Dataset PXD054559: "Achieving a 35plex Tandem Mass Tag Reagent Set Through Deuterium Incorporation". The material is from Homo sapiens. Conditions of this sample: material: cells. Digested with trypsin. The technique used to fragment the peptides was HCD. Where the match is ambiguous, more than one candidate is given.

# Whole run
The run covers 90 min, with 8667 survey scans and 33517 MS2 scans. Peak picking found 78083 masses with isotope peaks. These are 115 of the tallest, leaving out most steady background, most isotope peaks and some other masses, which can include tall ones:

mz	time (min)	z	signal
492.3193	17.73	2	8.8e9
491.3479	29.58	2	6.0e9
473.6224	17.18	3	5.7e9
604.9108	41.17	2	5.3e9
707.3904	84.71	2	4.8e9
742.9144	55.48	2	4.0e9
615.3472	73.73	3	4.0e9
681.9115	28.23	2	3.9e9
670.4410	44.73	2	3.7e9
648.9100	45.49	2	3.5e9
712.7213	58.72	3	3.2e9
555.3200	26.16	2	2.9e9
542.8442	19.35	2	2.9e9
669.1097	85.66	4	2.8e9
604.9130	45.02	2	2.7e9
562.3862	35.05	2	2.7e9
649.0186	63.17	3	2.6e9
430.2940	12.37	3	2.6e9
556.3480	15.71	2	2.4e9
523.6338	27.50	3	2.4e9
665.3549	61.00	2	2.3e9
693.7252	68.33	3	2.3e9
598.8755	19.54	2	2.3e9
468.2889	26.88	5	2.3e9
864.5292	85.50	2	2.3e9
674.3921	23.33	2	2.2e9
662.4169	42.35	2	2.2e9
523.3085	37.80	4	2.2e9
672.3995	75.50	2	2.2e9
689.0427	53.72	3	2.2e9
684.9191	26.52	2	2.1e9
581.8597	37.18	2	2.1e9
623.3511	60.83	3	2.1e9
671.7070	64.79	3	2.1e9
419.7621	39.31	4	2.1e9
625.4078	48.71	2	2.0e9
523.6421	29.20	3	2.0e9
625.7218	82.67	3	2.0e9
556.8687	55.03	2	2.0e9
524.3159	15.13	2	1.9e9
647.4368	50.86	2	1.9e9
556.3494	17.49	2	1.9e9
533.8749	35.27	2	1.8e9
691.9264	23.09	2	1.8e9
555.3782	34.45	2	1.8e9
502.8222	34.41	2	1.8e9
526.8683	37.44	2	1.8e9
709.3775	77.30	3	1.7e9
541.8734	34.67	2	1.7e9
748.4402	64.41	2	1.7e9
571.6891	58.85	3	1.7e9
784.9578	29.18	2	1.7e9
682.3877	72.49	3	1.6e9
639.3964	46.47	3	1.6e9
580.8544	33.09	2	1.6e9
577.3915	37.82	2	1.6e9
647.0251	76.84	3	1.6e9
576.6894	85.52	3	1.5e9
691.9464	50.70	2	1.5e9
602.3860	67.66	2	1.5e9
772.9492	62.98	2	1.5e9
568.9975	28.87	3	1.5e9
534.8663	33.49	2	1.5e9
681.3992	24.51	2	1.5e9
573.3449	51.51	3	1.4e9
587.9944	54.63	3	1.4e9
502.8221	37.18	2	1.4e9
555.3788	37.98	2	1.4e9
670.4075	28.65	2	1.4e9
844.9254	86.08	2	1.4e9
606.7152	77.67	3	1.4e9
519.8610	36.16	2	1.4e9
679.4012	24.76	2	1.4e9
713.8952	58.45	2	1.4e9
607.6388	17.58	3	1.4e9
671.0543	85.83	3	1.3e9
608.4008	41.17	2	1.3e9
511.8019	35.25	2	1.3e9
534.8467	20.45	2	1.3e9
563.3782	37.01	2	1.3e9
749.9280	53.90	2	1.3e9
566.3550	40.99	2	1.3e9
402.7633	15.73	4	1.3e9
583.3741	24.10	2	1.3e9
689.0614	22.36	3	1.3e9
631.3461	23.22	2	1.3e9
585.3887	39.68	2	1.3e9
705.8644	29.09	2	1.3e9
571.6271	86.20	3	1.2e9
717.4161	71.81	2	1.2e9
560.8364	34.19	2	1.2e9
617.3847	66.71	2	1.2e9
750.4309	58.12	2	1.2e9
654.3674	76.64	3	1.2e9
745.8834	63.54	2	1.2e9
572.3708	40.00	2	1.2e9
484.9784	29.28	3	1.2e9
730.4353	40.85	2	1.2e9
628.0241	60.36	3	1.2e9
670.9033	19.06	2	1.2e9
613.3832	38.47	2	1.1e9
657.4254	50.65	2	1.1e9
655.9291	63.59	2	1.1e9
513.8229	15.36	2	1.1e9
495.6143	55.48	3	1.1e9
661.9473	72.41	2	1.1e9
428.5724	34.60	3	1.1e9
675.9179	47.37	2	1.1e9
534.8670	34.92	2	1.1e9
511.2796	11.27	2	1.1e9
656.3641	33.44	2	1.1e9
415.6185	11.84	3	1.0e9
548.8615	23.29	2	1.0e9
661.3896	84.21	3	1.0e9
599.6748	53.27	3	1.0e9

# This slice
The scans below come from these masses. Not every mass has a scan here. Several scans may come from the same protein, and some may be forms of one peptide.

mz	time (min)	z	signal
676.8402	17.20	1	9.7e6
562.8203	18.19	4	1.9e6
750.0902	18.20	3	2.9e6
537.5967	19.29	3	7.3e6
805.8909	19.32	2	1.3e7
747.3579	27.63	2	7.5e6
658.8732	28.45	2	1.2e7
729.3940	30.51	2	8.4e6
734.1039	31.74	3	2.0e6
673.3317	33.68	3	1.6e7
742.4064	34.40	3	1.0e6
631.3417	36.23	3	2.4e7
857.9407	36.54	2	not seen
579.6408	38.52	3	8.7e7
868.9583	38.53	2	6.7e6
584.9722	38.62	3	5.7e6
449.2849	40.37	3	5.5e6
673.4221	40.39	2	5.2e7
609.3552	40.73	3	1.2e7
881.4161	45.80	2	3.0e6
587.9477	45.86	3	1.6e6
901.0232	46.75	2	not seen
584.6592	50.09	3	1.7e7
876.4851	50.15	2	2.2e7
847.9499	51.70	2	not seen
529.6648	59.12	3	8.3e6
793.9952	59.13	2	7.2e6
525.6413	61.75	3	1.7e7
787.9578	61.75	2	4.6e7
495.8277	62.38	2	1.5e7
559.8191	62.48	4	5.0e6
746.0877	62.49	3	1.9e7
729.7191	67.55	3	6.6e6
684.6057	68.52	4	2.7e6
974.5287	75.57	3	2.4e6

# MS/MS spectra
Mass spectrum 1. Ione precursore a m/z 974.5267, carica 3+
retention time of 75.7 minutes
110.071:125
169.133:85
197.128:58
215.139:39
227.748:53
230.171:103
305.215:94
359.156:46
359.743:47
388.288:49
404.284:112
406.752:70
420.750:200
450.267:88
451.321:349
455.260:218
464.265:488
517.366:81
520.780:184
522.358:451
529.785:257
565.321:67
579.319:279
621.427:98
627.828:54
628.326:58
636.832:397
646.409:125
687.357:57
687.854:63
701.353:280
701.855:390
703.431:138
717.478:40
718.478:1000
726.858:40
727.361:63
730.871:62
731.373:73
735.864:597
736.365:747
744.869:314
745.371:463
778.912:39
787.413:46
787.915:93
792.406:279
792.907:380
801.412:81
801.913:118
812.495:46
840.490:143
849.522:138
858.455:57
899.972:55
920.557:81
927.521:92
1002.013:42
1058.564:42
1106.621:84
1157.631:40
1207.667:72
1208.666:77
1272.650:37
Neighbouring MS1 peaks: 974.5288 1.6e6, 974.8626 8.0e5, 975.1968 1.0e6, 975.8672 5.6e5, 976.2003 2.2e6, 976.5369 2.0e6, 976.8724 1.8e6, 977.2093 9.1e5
Proposed peptide: [TMTpro]-VIEGHSMVDESLITGEAMPVAK[TMTpro] (prob. 99%)
Peak assignments: 718.48: y4; 736.37: b11-H2O^2 13C; 735.86: b11-H2O^2; 464.27: b6^2; 745.37: b11^2 13C; 522.36: y2; 636.83: b9^2; 701.86: b10^2 13C; 792.91: b12-H2O^2 13C; 451.32: y1; 744.87: b11^2; 701.35: b10^2; 792.41: b12-H2O^2; 579.32: b8^2; 529.79: b7^2; 455.26: b6-H2O^2; 420.75: b5^2; 520.78: b7-H2O^2; 840.49: b5; 703.43: b4; 849.52: y5; 646.41: b3; 110.07: imm(H); 801.91: b12^2 13C; 404.28: b1; 621.43: y3; 305.22: cleaved tag; 927.52: b6; 169.13: int PV-CO; 1106.62: y8; 517.37: b2; 920.56: y6; 801.41: b12^2; 1208.67: y9 13C; 1207.67: y9; 628.33: b9-H2O^2 13C; 197.13: int PV; 627.83: b9-H2O^2; 359.74: y4^2; 812.50: a5; 359.16: int TGEA; 1058.56: b7; 1157.63: b8; 215.14: int IT; 1272.65: b9

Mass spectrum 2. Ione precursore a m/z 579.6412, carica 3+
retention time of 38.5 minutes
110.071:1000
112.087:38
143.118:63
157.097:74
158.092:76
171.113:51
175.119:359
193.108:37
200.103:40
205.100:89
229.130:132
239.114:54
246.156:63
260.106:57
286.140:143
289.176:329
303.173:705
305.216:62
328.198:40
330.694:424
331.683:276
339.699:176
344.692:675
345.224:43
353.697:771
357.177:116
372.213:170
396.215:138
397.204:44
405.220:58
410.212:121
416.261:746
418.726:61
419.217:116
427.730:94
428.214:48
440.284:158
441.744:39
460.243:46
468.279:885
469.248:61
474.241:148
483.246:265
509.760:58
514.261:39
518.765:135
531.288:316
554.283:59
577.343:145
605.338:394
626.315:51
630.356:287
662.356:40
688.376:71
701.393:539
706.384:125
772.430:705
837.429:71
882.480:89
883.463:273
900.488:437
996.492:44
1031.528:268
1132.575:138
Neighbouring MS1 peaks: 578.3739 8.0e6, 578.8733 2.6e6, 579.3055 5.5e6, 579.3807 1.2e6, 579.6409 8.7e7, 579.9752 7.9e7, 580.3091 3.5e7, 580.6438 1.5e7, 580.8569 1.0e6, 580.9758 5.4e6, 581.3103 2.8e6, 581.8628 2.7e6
Proposed peptide: [TMTpro]-YHTMQAAVDAVAR (prob. 99%)
Peak assignments: 110.07: imm(H); 468.28: b1; 353.70: b3^2; 416.26: y4; 303.17: b2^2; 772.43: y8; 344.69: b3-H2O^2; 701.39: y7; 900.49: y9; 605.34: b2; 175.12: y1; 531.29: y5; 630.36: y6; 883.46: y9-NH3; 1031.53: y10; 483.25: b5^2; 440.28: a1; 474.24: b5-H2O^2; 577.34: a2; 286.14: int AVD; 1132.58: y11; 518.77: b6^2; 229.13: y2-NH3; 706.38: b3; 410.21: b4-H2O^2; 357.18: int AAVD; 419.22: b4^2; 882.48: y9-H2O; 158.09: y1-NH3; 688.38: b3-H2O; 837.43: b4; 143.12: int AV-CO; 246.16: y2; 305.22: cleaved tag; 554.28: b7^2; 509.76: b6-H2O^2; 260.11: int MQ; 239.11: int HT; 626.32: y12-H2O^2; 171.11: int AV; 345.22: y3; 328.20: y3-NH3; 200.10: int QA; 514.26: y5-NH3; 441.74: y9-H2O^2; 112.09: imm(R-NH3)

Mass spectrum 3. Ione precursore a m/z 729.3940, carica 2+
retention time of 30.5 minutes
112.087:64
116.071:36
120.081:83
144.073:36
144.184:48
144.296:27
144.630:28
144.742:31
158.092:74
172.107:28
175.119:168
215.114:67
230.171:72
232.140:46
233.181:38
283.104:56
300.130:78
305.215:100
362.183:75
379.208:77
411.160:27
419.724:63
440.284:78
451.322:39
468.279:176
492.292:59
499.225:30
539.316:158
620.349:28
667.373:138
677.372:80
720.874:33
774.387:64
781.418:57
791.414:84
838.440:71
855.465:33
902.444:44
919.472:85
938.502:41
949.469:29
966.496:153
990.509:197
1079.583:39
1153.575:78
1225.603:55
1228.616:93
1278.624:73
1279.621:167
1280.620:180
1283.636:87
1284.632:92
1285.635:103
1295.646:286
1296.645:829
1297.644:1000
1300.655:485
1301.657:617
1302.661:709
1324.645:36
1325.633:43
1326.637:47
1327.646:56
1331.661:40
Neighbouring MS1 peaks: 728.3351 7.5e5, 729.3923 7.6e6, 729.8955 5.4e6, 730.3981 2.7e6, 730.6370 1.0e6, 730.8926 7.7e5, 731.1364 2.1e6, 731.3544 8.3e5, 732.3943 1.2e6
Proposed peptide: [TMTpro]-YAQNGQLFGR (prob. 99%)
Peak assignments: 990.51: y9; 468.28: b1; 175.12: y1; 539.32: b2; 966.50: b6; 667.37: b3; 305.22: cleaved tag; 919.47: y8; 791.41: y7; 120.08: imm(F); 677.37: y6; 440.28: a1; 300.13: int QNG; 379.21: y3; 362.18: y3-NH3; 158.09: y1-NH3; 838.44: b5; 215.11: y2-NH3; 774.39: y7-NH3; 112.09: imm(R-NH3); 492.29: y4; 781.42: b4; 232.14: y2; 902.44: y8-NH3; 938.50: a6; 1079.58: b7; 720.87: prec-NH3^2; 949.47: b6-NH3; 620.35: y5

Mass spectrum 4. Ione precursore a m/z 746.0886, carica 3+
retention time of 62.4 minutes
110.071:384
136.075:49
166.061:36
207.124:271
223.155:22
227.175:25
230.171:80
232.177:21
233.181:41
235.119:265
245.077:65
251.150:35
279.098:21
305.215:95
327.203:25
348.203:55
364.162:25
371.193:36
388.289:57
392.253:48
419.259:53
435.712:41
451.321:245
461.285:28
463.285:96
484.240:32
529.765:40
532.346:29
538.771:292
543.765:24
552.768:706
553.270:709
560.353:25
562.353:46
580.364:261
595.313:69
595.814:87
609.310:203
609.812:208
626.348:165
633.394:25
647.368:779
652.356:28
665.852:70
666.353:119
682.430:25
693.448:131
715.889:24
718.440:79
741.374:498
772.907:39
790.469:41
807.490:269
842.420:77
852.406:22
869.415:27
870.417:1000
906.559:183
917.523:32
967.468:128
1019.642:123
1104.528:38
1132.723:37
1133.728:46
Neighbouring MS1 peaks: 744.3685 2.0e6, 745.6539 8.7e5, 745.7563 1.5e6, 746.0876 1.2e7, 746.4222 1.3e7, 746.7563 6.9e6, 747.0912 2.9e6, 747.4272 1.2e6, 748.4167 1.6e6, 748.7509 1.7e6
Proposed peptide: [TMTpro]-SAYDEPHLLVNIEK[TMTpro] (prob. 99%)
Peak assignments: 870.42: b5; 553.27: b7^2 13C; 552.77: b7^2; 741.37: b4; 110.07: imm(H); 207.12: int PH-CO; 807.49: y4; 235.12: int PH; 580.36: y2; 451.32: y1; 609.81: b8^2 13C; 609.31: b8^2; 906.56: y5; 626.35: b3; 693.45: y3; 967.47: b6; 1019.64: y6; 463.29: b2; 305.22: cleaved tag; 842.42: a5; 665.85: b9^2; 245.08: int DE; 348.20: int PHL; 136.08: imm(Y); 1133.73: y7 13C; 562.35: y2-H2O; 790.47: y4-NH3; 1104.53: b7; 1132.72: y7; 251.15: int HL; 461.29: int PHLL; 227.18: int LL; 364.16: int EPH; 327.20: int LVN; 560.35: int PHLLV; 543.77: b7-H2O^2; 223.16: int HL-CO; 852.41: b5-H2O; 279.10: int YD

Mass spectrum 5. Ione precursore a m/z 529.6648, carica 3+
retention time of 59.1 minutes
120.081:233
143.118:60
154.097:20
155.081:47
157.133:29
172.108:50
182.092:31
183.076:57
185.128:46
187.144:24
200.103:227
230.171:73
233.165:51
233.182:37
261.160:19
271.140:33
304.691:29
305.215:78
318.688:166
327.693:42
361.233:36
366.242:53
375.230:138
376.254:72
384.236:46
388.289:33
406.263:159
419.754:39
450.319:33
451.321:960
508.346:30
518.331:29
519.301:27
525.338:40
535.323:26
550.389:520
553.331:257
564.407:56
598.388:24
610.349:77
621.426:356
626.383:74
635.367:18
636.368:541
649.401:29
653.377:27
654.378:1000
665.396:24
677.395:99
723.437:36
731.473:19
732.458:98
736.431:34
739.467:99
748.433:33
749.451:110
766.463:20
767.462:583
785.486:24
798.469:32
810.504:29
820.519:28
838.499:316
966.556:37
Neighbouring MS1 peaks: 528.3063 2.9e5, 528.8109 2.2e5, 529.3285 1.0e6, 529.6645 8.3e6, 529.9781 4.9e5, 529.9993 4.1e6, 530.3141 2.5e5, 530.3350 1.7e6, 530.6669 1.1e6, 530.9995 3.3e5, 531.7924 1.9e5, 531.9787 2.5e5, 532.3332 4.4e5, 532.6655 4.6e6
Proposed peptide: [TMTpro]-TFTLAQAVK[TMTpro] (prob. 99%)
Peak assignments: 654.38: b3; 451.32: y1; 767.46: b4; 636.37: b3-H2O; 550.39: y2; 621.43: y3; 838.50: b5; 553.33: b2; 120.08: imm(F); 200.10: int AQ; 406.26: b1; 749.45: b4-H2O; 739.47: a4; 732.46: y4-NH3; 305.22: cleaved tag; 626.38: a3; 172.11: int AQ-CO; 185.13: int LA; 525.34: a2; 966.56: b6; 271.14: int AQA; 810.50: a5; 157.13: int LA-CO; 820.52: y5; 535.32: b2-H2O; 731.47: y4-H2O

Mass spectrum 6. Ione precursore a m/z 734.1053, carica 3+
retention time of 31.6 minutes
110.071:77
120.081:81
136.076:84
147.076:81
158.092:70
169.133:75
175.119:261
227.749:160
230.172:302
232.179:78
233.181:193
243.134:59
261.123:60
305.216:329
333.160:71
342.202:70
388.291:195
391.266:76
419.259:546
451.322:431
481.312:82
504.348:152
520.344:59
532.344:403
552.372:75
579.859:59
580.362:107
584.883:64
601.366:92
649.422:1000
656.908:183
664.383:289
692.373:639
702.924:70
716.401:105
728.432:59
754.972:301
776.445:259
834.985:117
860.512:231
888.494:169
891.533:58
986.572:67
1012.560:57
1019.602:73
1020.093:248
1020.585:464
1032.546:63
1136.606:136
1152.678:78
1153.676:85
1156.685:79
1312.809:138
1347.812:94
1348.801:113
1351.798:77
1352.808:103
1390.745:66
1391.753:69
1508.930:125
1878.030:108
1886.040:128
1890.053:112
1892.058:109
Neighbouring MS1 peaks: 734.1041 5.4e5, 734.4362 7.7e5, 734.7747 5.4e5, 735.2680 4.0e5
Proposed peptide: [TMTpro]-NLC[Carbamidomethyl]PVGSSK[TMTpro]PTK[TMTpro] (prob. 99%)
Peak assignments: 649.42: y3; 692.37: b3; 419.26: b1; 451.32: y1; 532.34: b2; 305.22: cleaved tag; 754.97: y9^2; 664.38: a3; 776.45: b9^2; 860.51: int PVGSSK[TMTpro]; 656.91: y7^2; 888.49: b5; 504.35: a2; 1312.81: y7; 1508.93: y9; 834.99: y10^2; 391.27: a1; 552.37: y2; 584.88: y5^2; 1032.55: b7; 520.34: int SK[TMTpro]; 728.43: prec-NH3^3; 891.53: y11^2

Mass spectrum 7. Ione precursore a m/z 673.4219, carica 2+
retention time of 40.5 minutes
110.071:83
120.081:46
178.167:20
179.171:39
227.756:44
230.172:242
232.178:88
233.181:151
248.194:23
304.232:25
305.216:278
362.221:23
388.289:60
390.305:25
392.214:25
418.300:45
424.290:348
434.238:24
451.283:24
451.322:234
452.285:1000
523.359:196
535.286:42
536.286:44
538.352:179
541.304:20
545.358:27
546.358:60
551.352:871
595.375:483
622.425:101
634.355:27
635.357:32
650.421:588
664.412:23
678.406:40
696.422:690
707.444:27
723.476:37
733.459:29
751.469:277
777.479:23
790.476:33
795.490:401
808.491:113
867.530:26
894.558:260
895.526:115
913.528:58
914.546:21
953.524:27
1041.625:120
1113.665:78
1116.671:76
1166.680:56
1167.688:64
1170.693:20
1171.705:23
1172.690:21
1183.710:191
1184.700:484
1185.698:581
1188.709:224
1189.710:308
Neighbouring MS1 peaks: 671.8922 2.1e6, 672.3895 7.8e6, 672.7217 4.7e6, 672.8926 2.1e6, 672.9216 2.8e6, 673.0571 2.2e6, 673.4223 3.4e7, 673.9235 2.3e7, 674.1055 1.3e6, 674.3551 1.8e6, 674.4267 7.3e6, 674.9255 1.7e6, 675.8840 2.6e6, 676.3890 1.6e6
Proposed peptide: [TMTpro]-FVVTGSK[TMTpro] (prob. 99%)
Peak assignments: 452.29: b1; 551.35: b2; 696.42: y4; 650.42: b3; 595.38: y3; 795.49: y5; 424.29: a1; 305.22: cleaved tag; 751.47: b4; 894.56: y6; 451.32: y1; 523.36: a2; 538.35: y2; 895.53: b6; 808.49: b5; 622.43: a3; 120.08: imm(F); 678.41: y4-H2O; 723.48: a4; 790.48: b5-H2O; 733.46: b4-H2O; 867.53: a6; 664.41: prec-H2O^2; 777.48: y5-H2O

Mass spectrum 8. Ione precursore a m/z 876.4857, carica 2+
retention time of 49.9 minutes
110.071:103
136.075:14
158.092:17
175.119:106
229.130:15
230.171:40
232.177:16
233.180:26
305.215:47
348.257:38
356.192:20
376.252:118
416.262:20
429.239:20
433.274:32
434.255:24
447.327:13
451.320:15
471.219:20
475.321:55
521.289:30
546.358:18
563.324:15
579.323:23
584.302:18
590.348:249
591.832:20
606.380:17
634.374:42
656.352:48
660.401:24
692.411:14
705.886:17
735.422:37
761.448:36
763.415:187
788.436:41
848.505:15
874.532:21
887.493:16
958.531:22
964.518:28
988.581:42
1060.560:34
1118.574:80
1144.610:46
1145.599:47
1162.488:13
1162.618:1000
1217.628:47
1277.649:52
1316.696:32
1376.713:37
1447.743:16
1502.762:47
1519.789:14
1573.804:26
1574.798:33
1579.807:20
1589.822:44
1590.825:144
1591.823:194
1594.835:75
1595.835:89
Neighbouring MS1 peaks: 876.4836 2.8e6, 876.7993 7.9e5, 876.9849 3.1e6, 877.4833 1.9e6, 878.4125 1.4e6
Proposed peptide: [TMTpro]-AVDPTSGQLYGLAR (prob. 99%)
Peak assignments: 1162.62: y11; 590.35: b3; 376.25: b1; 175.12: y1; 475.32: b2; 1277.65: y12; 305.22: cleaved tag; 1145.60: y11-NH3; 1144.61: y11-H2O; 788.44: b5; 348.26: a1; 1376.71: y13; 1060.56: b8; 964.52: y9; 579.32: y5; 416.26: y4; 471.22: int PTSGQ; 584.30: int PTSGQL; 158.09: y1-NH3; 229.13: y2-NH3; 136.08: imm(Y); 692.41: y6; 447.33: a2

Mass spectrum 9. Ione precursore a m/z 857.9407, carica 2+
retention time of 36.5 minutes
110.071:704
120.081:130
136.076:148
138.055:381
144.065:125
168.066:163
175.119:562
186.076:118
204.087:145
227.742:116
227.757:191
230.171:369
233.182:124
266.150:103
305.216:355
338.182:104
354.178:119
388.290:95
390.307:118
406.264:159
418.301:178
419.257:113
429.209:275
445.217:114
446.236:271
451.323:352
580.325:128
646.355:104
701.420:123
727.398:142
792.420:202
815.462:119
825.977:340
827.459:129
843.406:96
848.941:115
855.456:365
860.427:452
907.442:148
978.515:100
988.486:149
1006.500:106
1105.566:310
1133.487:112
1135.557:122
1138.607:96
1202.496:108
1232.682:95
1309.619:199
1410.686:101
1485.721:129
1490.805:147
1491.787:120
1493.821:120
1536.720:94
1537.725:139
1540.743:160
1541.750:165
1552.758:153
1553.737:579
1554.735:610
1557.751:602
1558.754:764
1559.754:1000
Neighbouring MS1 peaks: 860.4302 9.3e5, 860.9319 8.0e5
Proposed peptide: [TMTpro]-TSSFQPVSMPSSR (prob. 99%)
Peak assignments: 175.12: y1; 860.43: y8; 855.46: b5; 305.22: cleaved tag; 429.21: y4-NH3; 446.24: y4; 1309.62: y12; 1541.75: b12 13C; 1540.74: b12; 406.26: b1; 988.49: y9; 727.40: b4; 120.08: imm(F); 827.46: a5; 580.33: b3; 1135.56: y10; 848.94: prec-H2O^2; 1138.61: b8; 843.41: y8-NH3

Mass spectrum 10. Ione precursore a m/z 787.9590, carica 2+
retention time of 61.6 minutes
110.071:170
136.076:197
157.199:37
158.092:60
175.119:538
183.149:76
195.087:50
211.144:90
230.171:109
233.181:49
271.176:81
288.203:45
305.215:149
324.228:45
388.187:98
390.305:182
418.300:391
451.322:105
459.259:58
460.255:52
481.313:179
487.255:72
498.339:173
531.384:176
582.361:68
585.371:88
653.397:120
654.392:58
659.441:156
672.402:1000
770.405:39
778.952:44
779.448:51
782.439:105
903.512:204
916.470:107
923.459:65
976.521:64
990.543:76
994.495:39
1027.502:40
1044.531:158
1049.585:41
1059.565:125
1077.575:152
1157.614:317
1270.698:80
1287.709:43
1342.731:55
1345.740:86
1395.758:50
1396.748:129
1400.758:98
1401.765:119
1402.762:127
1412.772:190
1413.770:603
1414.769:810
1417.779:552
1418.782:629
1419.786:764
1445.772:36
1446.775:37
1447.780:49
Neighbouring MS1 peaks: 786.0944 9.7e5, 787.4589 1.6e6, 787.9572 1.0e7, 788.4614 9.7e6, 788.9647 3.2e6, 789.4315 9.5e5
Proposed peptide: [TMTpro]-LLQEDSSPLLR (prob. 99%)
Peak assignments: 672.40: y6; 175.12: y1; 418.30: b1; 1157.61: y10; 903.51: b5; 390.31: a1; 481.31: y4-NH3; 531.38: b2; 498.34: y4; 1044.53: y9; 659.44: b3; 1077.58: b7; 305.22: cleaved tag; 1059.57: b7-H2O; 916.47: y8; 211.14: int PL; 585.37: y5; 271.18: y2-NH3; 183.15: int PL-CO; 990.54: b6; 158.09: y1-NH3; 654.39: y6-H2O; 779.45: prec-NH3^2; 288.20: y2; 324.23: int PLL; 778.95: prec-H2O^2; 1287.71: b9; 1049.59: a7; 1027.50: y9-NH3; 770.41: y7-NH3

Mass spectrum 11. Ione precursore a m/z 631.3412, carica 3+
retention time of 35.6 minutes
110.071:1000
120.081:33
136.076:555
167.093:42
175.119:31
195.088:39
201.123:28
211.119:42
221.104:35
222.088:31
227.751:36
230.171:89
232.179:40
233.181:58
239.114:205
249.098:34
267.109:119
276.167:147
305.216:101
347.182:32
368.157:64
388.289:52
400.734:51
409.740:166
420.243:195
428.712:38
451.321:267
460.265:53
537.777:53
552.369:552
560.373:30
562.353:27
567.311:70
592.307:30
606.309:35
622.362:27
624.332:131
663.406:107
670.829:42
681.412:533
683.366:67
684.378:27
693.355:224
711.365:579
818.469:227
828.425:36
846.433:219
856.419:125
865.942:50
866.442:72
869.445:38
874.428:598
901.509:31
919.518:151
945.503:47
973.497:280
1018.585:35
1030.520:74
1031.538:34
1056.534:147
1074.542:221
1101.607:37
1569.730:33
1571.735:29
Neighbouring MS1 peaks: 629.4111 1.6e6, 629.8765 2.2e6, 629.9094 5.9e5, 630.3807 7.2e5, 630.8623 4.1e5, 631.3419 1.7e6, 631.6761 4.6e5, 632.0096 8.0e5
Proposed peptide: [TMTpro]-N[Deamidated]FGSYVTHETK[TMTpro] (prob. 99%)
Peak assignments: 110.07: imm(H); 874.43: b5; 711.37: b4; 136.08: imm(Y); 552.37: y2; 681.41: y3; 973.50: b6; 451.32: y1; 818.47: y4; 693.36: b4-H2O; 1074.54: b7; 846.43: a5; 239.11: int TH; 420.24: b1; 409.74: y4^2; 919.52: y5; 1056.53: b7-H2O; 624.33: b3; 856.42: b5-H2O; 267.11: int HE; 663.41: y3-H2O; 305.22: cleaved tag; 567.31: b2; 683.37: a4; 368.16: int THE; 460.27: y5^2; 400.73: y4-H2O^2; 945.50: a6; 211.12: int TH-CO; 670.83: b9^2; 221.10: int TH-H2O; 606.31: b8^2; 1018.59: y6; 249.10: int HE-H2O; 120.08: imm(F); 901.51: y5-H2O; 201.12: int VT

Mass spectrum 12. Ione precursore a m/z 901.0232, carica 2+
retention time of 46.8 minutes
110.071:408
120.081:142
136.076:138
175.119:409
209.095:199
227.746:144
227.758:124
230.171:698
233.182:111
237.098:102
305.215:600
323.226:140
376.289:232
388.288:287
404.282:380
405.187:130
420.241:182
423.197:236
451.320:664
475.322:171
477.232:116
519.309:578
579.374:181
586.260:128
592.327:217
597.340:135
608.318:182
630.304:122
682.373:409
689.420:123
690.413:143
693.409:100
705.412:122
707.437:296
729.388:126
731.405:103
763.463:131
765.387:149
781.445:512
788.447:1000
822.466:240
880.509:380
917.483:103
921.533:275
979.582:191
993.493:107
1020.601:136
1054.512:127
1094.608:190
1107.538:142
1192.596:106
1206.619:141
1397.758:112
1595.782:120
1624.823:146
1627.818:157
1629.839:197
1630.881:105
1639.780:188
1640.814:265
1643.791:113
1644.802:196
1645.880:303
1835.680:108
Proposed peptide: [TMTpro]-VDYVVVDQQK[TMTpro] (prob. 99%)
Peak assignments: 451.32: y1; 305.22: cleaved tag; 519.31: b2; 781.45: b4; 682.37: b3; 404.28: b1; 880.51: b5; 707.44: y3; 921.53: y5; 822.47: y4; 376.29: a1; 979.58: b6; 1094.61: b7; 579.37: y2; 690.41: y3-NH3; 136.08: imm(Y); 1020.60: y6; 477.23: int DYVV; 1397.76: y9

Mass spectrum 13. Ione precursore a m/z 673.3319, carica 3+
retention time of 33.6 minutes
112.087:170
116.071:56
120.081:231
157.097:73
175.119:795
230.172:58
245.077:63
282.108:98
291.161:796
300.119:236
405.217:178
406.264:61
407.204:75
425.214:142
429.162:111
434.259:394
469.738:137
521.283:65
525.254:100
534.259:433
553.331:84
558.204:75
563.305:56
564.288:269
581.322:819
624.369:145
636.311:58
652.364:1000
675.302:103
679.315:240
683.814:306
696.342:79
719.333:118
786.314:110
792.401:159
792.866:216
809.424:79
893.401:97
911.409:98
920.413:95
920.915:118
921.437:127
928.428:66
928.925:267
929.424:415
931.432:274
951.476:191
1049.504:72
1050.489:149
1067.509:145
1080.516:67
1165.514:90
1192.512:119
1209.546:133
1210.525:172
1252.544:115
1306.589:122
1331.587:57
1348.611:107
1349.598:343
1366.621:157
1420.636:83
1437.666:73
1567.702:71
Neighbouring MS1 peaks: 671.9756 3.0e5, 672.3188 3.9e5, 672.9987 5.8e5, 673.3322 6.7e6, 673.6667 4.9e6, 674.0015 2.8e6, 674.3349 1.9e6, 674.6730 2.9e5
Proposed peptide: [TMTpro]-EFAPSDEELDSYRR (prob. 99%)
Peak assignments: 652.36: b3; 581.32: b2; 291.16: y4^2; 175.12: y1; 534.26: y8^2; 434.26: b1; 1349.60: y11-NH3; 683.81: y11^2; 564.29: y4-NH3; 679.32: y5-NH3; 300.12: int PSD; 120.08: imm(F); 792.87: y13^2; 951.48: b6; 405.22: y6^2; 112.09: imm(R-NH3); 792.40: y6-NH3; 1366.62: y11; 1050.49: y8-NH3; 1067.51: y8; 624.37: a3; 469.74: y7^2; 921.44: y7-NH3; 719.33: y12^2; 1252.54: y10-NH3; 429.16: int PSDE; 1348.61: y11-H2O; 675.30: y11-NH3^2; 525.25: y8-H2O^2; 282.11: int PSD-H2O; 1165.51: y9-NH3; 553.33: a2; 1420.64: y12-NH3; 809.42: y6; 696.34: y5; 407.20: int SYR; 558.20: int PSDEE; 1437.67: b10; 1049.50: y8-H2O; 1567.70: y13-NH3; 1080.52: b7; 245.08: int DE; 406.26: a1; 563.31: y4-H2O

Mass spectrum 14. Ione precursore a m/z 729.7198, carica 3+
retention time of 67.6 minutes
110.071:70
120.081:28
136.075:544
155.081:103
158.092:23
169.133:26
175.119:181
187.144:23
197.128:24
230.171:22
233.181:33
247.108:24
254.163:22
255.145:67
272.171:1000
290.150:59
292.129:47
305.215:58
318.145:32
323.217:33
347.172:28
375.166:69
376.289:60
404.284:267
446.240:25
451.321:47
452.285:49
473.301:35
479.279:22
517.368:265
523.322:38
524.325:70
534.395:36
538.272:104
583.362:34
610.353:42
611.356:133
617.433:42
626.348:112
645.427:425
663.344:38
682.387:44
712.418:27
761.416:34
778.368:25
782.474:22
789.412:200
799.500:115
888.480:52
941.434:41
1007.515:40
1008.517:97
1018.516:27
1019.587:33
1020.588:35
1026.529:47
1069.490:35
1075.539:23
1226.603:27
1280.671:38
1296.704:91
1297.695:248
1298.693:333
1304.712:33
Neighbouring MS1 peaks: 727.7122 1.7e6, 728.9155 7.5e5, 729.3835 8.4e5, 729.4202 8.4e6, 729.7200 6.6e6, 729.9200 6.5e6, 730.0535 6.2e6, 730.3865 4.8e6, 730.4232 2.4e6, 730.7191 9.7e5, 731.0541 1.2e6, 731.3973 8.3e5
Proposed peptide: [TMTpro]-VIQPGYGVQYDYLDPR (prob. 99%)
Peak assignments: 272.17: y2; 136.08: imm(Y); 645.43: b3; 404.28: b1; 517.37: b2; 175.12: y1; 799.50: b5; 155.08: int PG; 375.17: int PGYG; 255.15: y2-NH3; 376.29: a1; 305.22: cleaved tag; 292.13: int QY; 617.43: a3; 941.43: y7; 663.34: y5; 1069.49: y8; 1020.59: b7 13C; 1019.59: b7; 318.15: int PGY; 778.37: y6; 158.09: y1-NH3; 254.16: y2-H2O; 782.47: b5-NH3

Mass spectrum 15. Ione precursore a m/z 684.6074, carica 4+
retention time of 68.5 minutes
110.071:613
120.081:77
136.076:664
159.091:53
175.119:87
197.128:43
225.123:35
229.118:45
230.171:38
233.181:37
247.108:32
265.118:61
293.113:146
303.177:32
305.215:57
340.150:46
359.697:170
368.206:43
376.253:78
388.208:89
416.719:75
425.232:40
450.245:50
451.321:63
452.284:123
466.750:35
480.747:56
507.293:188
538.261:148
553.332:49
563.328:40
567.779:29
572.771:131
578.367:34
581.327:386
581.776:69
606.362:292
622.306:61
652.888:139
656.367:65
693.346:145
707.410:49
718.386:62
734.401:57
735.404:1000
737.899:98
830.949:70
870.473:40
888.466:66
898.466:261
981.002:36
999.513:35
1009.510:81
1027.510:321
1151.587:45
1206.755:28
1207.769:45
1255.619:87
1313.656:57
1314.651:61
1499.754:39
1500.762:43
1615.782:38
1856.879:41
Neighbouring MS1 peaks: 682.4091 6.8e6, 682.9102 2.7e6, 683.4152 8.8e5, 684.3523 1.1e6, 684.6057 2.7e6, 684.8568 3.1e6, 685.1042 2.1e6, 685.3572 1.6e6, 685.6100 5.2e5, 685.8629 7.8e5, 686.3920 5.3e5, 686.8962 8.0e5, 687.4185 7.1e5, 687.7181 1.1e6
Proposed peptide: [TMTpro]-FEHGGQDSVYWK[TMTpro]GWFGAR (prob. 99%)
Peak assignments: 136.08: imm(Y); 110.07: imm(H); 581.33: b2; 359.70: b3^2; 538.26: b7^2; 693.35: y6; 572.77: b8-H2O^2; 452.28: b1; 737.90: y9^2; 388.21: b4^2; 175.12: y1; 1009.51: y15^2; 120.08: imm(F); 416.72: b5^2; 830.95: y11^2; 581.78: b8^2; 888.47: y12^2; 656.37: y8^2; 718.39: b3; 622.31: b9-H2O^2; 305.22: cleaved tag; 480.75: b6^2; 159.09: imm(W); 450.25: y4; 553.33: a2; 563.33: y7^2; 981.00: y14^2; 303.18: y3

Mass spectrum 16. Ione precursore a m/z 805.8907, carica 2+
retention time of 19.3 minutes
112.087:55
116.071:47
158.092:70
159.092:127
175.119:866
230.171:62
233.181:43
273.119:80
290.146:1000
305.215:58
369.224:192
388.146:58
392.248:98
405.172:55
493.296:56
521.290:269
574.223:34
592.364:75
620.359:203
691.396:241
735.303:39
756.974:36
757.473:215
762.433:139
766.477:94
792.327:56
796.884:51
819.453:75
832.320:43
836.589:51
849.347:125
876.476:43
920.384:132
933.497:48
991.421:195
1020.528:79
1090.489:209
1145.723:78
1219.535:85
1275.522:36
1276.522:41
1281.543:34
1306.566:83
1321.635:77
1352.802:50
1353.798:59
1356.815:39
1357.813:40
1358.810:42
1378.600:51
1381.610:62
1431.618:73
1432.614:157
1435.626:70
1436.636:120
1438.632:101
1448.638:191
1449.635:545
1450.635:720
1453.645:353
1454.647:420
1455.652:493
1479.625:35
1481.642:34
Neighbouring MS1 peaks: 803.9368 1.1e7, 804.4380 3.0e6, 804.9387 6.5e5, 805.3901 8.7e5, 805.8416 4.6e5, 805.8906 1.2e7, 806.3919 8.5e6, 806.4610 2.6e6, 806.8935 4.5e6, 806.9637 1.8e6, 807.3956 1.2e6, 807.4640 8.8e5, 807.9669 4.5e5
Proposed peptide: [TMTpro]-SEVAAGGGSWDDR (prob. 99%)
Peak assignments: 290.15: y2; 175.12: y1; 521.29: b2; 691.40: b4; 1090.49: y11; 620.36: b3; 991.42: y10; 762.43: b5; 920.38: y9; 159.09: imm(W); 849.35: y8; 392.25: b1; 1219.54: y12; 273.12: y2-NH3; 1020.53: b9; 1321.64: b11; 592.36: a3; 819.45: b6; 158.09: y1-NH3; 388.15: y3-NH3; 305.22: cleaved tag; 792.33: y7; 493.30: a2; 405.17: y3; 112.09: imm(R-NH3); 796.88: prec-H2O^2; 933.50: b8; 876.48: b7; 832.32: y8-NH3; 735.30: y6; 574.22: y4-NH3

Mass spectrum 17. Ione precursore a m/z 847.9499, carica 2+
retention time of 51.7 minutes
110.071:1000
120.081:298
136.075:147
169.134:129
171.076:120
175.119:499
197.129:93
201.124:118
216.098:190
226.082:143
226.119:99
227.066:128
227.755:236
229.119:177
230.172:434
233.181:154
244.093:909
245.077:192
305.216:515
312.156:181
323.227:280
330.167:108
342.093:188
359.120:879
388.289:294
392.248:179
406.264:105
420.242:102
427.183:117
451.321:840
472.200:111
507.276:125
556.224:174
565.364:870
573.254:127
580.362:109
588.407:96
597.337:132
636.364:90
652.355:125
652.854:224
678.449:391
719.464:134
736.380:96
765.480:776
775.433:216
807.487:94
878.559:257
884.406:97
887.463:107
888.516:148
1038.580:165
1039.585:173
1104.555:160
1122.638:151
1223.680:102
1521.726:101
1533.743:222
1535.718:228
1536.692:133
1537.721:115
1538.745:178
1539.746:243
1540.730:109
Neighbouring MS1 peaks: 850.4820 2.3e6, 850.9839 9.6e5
Proposed peptide: NEDLTDELSLNK[TMTpro] (prob. 90%)
Peak assignments: 244.09: b2; 359.12: b3; 565.36: y2; 451.32: y1; 765.48: y4; 305.22: cleaved tag; 678.45: y3; 878.56: y5; 245.08: int ED; 216.10: a2; 342.09: b3-NH3; 312.16: int DLT-H2O; 229.12: int DL; 556.22: b5-NH3; 1122.64: y7; 226.08: b2-H2O; 227.07: b2-NH3; 573.25: b5; 201.12: int LS; 472.20: b4; 330.17: int DLT; 1223.68: y8

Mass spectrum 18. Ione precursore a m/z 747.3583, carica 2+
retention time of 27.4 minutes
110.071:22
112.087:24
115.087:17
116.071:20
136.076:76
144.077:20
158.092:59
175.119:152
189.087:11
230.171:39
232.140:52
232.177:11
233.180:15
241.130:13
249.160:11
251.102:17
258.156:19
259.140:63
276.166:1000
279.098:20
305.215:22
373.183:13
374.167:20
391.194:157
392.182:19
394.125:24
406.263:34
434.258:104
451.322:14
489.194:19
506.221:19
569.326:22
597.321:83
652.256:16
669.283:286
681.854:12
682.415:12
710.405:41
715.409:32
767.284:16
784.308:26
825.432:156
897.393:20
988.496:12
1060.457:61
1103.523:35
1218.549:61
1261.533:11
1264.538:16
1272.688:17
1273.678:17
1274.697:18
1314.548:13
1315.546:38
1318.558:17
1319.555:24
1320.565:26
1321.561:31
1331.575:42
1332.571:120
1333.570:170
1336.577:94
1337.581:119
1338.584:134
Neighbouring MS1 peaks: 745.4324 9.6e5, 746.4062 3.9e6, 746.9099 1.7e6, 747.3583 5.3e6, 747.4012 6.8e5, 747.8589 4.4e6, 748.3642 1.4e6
Proposed peptide: [TMTpro]-EYLDYDDTR (prob. 99%)
Peak assignments: 276.17: y2; 669.28: y5; 391.19: y3; 825.43: b4; 175.12: y1; 434.26: b1; 597.32: b2; 136.08: imm(Y); 259.14: y2-NH3; 1060.46: y8; 1218.55: b7; 158.09: y1-NH3; 710.41: b3; 1103.52: b6; 406.26: a1; 784.31: y6; 112.09: imm(R-NH3); 394.13: int DYD; 569.33: a2; 305.22: cleaved tag; 279.10: int DY; 374.17: y3-NH3; 897.39: y7; 392.18: int YLD; 258.16: y2-H2O; 506.22: y4; 489.19: y4-NH3; 251.10: int DY-CO; 652.26: y5-NH3; 767.28: y6-NH3; 373.18: y3-H2O; 988.50: b5; 682.42: a3

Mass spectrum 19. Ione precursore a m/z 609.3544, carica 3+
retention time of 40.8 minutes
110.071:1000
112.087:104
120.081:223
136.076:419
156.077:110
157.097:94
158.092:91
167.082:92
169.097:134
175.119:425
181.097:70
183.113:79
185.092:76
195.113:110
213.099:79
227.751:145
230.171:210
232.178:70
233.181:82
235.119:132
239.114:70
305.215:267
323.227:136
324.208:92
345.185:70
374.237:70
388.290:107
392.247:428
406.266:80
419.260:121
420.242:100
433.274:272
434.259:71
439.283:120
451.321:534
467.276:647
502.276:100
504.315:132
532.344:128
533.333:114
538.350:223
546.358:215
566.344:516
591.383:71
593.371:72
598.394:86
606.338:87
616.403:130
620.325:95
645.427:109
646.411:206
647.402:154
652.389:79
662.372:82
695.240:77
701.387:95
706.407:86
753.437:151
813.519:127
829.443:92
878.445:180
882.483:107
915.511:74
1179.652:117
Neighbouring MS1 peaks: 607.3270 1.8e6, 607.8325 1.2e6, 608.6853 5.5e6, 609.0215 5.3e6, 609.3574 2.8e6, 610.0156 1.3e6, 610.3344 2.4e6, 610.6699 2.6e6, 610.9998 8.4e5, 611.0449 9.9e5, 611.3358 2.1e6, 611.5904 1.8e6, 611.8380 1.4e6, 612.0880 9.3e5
Proposed peptide: [TMTpro]-QITPSLETHLVQR (prob. 99%)
Peak assignments: 110.07: imm(H); 175.12: y1; 433.27: b1; 305.22: cleaved tag; 546.36: b2; 647.40: b3; 753.44: y6; 1179.65: y10; 882.48: y7; 112.09: imm(R-NH3); 158.09: y1-NH3; 652.39: y5

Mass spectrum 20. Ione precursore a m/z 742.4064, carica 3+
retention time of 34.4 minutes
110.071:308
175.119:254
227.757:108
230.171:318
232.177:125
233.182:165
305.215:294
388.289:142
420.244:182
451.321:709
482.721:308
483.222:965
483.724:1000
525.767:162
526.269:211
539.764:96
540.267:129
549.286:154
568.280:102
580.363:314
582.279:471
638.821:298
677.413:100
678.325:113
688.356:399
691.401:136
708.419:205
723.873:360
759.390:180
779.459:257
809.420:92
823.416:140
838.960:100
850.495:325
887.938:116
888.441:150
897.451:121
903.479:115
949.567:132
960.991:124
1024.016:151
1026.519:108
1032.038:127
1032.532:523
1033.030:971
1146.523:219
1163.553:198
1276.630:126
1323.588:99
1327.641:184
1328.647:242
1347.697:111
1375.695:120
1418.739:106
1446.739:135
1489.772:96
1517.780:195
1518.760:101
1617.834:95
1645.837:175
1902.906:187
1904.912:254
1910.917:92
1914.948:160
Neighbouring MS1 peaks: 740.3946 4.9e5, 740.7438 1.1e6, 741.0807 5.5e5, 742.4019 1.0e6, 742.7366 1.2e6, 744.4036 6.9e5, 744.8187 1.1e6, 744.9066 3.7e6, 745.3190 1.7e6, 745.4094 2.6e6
Proposed peptide: [TMTpro]-DEERAEEIVAAQEK[TMTpro] (prob. 99%)
Peak assignments: 451.32: y1; 582.28: b7^2; 688.36: b9^2; 723.87: b10^2; 850.50: y5; 580.36: y2; 638.82: b8^2; 305.22: cleaved tag; 779.46: y4; 1146.52: b7-NH3; 708.42: y3; 1163.55: b7; 1517.78: b11; 420.24: b1; 759.39: b11^2; 1645.84: b12; 549.29: b2; 888.44: b5-NH3; 823.42: b12^2; 691.40: y3-NH3; 1446.74: b10; 949.57: y6; 1276.63: b8; 1375.70: b9; 887.94: b13^2; 903.48: y13^2; 678.33: b3; 1418.74: a10; 838.96: y12^2; 1489.77: a11; 1617.83: a12

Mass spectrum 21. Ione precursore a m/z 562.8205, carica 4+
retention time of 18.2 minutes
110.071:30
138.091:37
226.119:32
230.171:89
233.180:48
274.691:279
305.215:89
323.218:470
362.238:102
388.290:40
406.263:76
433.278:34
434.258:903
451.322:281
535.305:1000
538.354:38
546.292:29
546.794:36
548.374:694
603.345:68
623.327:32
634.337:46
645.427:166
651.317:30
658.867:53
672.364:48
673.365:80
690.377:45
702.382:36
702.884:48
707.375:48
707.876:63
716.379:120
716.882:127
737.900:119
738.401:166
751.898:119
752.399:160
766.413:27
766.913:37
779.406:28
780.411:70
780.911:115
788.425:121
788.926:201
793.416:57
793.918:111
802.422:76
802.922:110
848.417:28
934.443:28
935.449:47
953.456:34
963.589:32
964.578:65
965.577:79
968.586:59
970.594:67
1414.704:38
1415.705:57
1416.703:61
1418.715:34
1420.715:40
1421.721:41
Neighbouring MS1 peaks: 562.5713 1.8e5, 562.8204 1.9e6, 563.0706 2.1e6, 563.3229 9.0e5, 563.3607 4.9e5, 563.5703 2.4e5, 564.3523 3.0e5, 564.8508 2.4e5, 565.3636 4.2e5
Proposed peptide: [TMTpro]-GPSGSASSRPGVSATPPK[TMTpro] (prob. 99%)
Peak assignments: 548.37: y2; 323.22: y3^2; 451.32: y1; 274.69: y2^2; 645.43: y3; 752.40: b14^2 13C; 716.88: b13^2 13C; 716.38: b13^2; 751.90: b14^2; 793.92: b15-NH3^2; 802.92: b15^2 13C; 362.24: b1; 305.22: cleaved tag; 802.42: b15^2; 603.35: b4; 707.88: b13-H2O^2 13C; 793.42: b15-H2O^2; 672.36: b5-H2O; 707.38: b13-H2O^2; 690.38: b5; 546.79: b9^2 13C; 623.33: b11^2; 546.29: b9^2

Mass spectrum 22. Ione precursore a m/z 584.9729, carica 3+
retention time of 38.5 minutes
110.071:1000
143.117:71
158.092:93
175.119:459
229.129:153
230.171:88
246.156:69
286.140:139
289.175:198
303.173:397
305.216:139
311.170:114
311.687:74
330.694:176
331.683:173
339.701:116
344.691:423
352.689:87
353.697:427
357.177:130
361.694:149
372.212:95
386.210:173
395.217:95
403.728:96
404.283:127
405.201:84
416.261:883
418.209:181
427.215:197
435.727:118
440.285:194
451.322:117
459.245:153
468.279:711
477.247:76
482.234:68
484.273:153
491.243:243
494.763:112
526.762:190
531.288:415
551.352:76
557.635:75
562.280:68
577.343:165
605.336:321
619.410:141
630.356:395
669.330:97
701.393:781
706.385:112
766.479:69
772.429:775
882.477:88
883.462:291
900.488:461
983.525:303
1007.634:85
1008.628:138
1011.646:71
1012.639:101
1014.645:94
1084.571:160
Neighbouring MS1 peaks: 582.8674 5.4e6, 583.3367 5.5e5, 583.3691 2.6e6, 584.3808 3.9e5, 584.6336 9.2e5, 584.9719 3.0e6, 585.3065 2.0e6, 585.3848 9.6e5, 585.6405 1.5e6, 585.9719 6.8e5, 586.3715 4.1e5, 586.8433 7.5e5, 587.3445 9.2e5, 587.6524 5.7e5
Relative to scan 2, this peptide measures about 16.00 Da heavier. Recurring here: that scan's y1, y2, y4, y5, y6, y7, y8 and y9. Shifted by that mass, divided by the ion's charge: scan 2's b4^2 to 427.22, b5^2 to 491.24, b6^2 to 526.76, b7^2 to 562.28.
Proposed peptide: [TMTpro]-YHTM[Oxidation]QAAVDAVAR (prob. 99%)
Peak assignments: 110.07: imm(H); 416.26: y4; 701.39: y7; 772.43: y8; 468.28: b1; 900.49: y9; 175.12: y1; 353.70: b3^2; 344.69: b3-H2O^2; 531.29: y5; 303.17: b2^2; 630.36: y6; 605.34: b2; 983.53: y10-CH4SO; 883.46: y9-NH3; 491.24: b5^2; 427.22: b4^2; 440.29: a1; 526.76: b6^2; 418.21: b4-H2O^2; 577.34: a2; 1084.57: y11-CH4SO; 229.13: y2-NH3; 286.14: int AVD; 305.22: cleaved tag; 357.18: int AAVD; 706.39: b3; 669.33: b9^2; 158.09: y1-NH3; 882.48: y9-H2O; 246.16: y2; 482.23: b5-H2O^2; 562.28: b7^2

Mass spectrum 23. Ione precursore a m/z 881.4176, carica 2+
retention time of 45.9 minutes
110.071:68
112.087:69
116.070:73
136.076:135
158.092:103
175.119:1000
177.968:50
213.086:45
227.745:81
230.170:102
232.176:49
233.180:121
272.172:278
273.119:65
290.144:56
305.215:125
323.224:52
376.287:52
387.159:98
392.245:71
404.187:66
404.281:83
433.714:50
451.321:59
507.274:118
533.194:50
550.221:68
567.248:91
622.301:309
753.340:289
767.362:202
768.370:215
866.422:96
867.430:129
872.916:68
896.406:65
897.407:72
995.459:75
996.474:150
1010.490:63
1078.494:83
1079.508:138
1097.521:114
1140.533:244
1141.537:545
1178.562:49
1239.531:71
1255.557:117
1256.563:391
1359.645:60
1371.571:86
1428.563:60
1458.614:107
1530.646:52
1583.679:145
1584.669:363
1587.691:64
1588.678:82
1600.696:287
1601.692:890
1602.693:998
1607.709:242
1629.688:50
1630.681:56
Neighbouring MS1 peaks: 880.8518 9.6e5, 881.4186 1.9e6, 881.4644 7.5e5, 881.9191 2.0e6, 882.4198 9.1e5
Proposed peptide: [TMTpro]-SDDMIETVYNDR (prob. 99%)
Peak assignments: 175.12: y1; 622.30: b3; 753.34: b4; 1140.53: y9; 767.36: y6; 136.08: imm(Y); 305.22: cleaved tag; 507.27: b2; 1255.56: y10; 158.09: y1-NH3; 387.16: y3-NH3; 866.42: b5; 567.25: y4; 1078.49: b7-H2O; 995.46: b6; 897.41: y7 13C; 392.25: b1; 112.09: imm(R-NH3); 550.22: y4-NH3; 872.92: prec-NH3^2; 404.19: y3; 273.12: y2-NH3; 896.41: y7; 1587.69: b11; 290.14: y2

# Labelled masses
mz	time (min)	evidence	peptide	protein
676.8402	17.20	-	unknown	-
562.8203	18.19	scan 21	[TMTpro]-GPSGSASSRPGVSATPPK[TMTpro]	MAP1S
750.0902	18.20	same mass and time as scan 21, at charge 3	[TMTpro]-GPSGSASSRPGVSATPPK[TMTpro]	MAP1S
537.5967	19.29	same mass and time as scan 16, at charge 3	[TMTpro]-SEVAAGGGSWDDR	MAP1S
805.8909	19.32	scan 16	[TMTpro]-SEVAAGGGSWDDR	MAP1S
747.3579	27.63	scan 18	[TMTpro]-EYLDYDDTR	NOC4L
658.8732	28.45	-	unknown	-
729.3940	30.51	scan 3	[TMTpro]-YAQNGQLFGR	HELZ
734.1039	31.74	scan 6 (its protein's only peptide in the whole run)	[TMTpro]-NLC[Carbamidomethyl]PVGSSK[TMTpro]PTK[TMTpro]	SBNO1 (rests on one peptide)
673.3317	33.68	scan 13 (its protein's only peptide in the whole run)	[TMTpro]-EFAPSDEELDSYRR	SPAG7 (rests on one peptide)
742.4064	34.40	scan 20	[TMTpro]-DEERAEEIVAAQEK[TMTpro]	TRRAP
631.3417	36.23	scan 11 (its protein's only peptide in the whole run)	[TMTpro]-N[Deamidated]FGSYVTHETK[TMTpro]	DYNLL1 (or a close relative) (rests on one peptide)
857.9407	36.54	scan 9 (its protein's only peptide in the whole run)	[TMTpro]-TSSFQPVSMPSSR	KIAA0586 (rests on one peptide)
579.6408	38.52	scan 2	[TMTpro]-YHTMQAAVDAVAR	NOC4L
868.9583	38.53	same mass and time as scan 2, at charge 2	[TMTpro]-YHTMQAAVDAVAR	NOC4L
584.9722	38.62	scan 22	[TMTpro]-YHTM[Oxidation]QAAVDAVAR	NOC4L
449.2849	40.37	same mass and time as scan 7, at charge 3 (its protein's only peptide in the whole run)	[TMTpro]-FVVTGSK[TMTpro]	PAK1IP1 (rests on one peptide)
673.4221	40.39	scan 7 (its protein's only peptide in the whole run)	[TMTpro]-FVVTGSK[TMTpro]	PAK1IP1 (rests on one peptide)
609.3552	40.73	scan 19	[TMTpro]-QITPSLETHLVQR	MTO1 (or a close relative)
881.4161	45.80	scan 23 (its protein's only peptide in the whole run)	[TMTpro]-SDDMIETVYNDR	ARHGEF10 (rests on one peptide)
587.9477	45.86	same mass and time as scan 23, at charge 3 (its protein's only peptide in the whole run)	[TMTpro]-SDDMIETVYNDR	ARHGEF10 (rests on one peptide)
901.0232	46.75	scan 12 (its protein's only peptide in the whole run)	[TMTpro]-VDYVVVDQQK[TMTpro]	GAB1 (rests on one peptide)
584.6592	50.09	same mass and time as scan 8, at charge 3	[TMTpro]-AVDPTSGQLYGLAR	NUP210
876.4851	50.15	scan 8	[TMTpro]-AVDPTSGQLYGLAR	NUP210
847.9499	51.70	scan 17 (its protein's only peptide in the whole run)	NEDLTDELSLNK[TMTpro]	TTK (rests on one peptide)
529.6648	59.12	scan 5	[TMTpro]-TFTLAQAVK[TMTpro]	HELZ
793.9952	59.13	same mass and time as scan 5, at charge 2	[TMTpro]-TFTLAQAVK[TMTpro]	HELZ
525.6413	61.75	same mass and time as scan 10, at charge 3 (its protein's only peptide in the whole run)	[TMTpro]-LLQEDSSPLLR	DDX41 (rests on one peptide)
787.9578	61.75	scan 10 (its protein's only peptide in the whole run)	[TMTpro]-LLQEDSSPLLR	DDX41 (rests on one peptide)
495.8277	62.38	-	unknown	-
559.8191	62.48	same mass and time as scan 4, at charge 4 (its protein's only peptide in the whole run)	[TMTpro]-SAYDEPHLLVNIEK[TMTpro]	MSANTD4 (rests on one peptide)
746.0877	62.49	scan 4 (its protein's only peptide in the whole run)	[TMTpro]-SAYDEPHLLVNIEK[TMTpro]	MSANTD4 (rests on one peptide)
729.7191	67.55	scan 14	[TMTpro]-VIQPGYGVQYDYLDPR	MTO1 (or a close relative)
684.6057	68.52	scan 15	[TMTpro]-FEHGGQDSVYWK[TMTpro]GWFGAR	FBXO2
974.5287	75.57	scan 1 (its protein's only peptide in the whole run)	[TMTpro]-VIEGHSMVDESLITGEAMPVAK[TMTpro]	ATP7A (rests on one peptide)

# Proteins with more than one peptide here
- Scans 2, 18 and 22: 2 peptides of Nucleolar complex protein 4 homolog (NOC4L, Q9BVI4). These scans cover residues 173-194 of its 516 residues.
- Scans 3 and 5: 2 peptides of Probable helicase with zinc finger domain (HELZ, P42694). These scans cover residues 501-510 and 675-683 of its 1942 residues.
- Scans 14 and 19: 2 peptides of Isoform 7 of 5-taurinomethyluridine-[tRNA] synthase subunit MTO1, mitochondrial (MTO1, Q9Y2Z2-6). These scans cover residues 373-401 of its 732 residues. Each could also come from a close relative.
- Scans 16 and 21: 2 peptides of Microtubule-associated protein 1S (MAP1S, Q66K74). These scans cover residues 313-325 and 927-944 of its 1059 residues.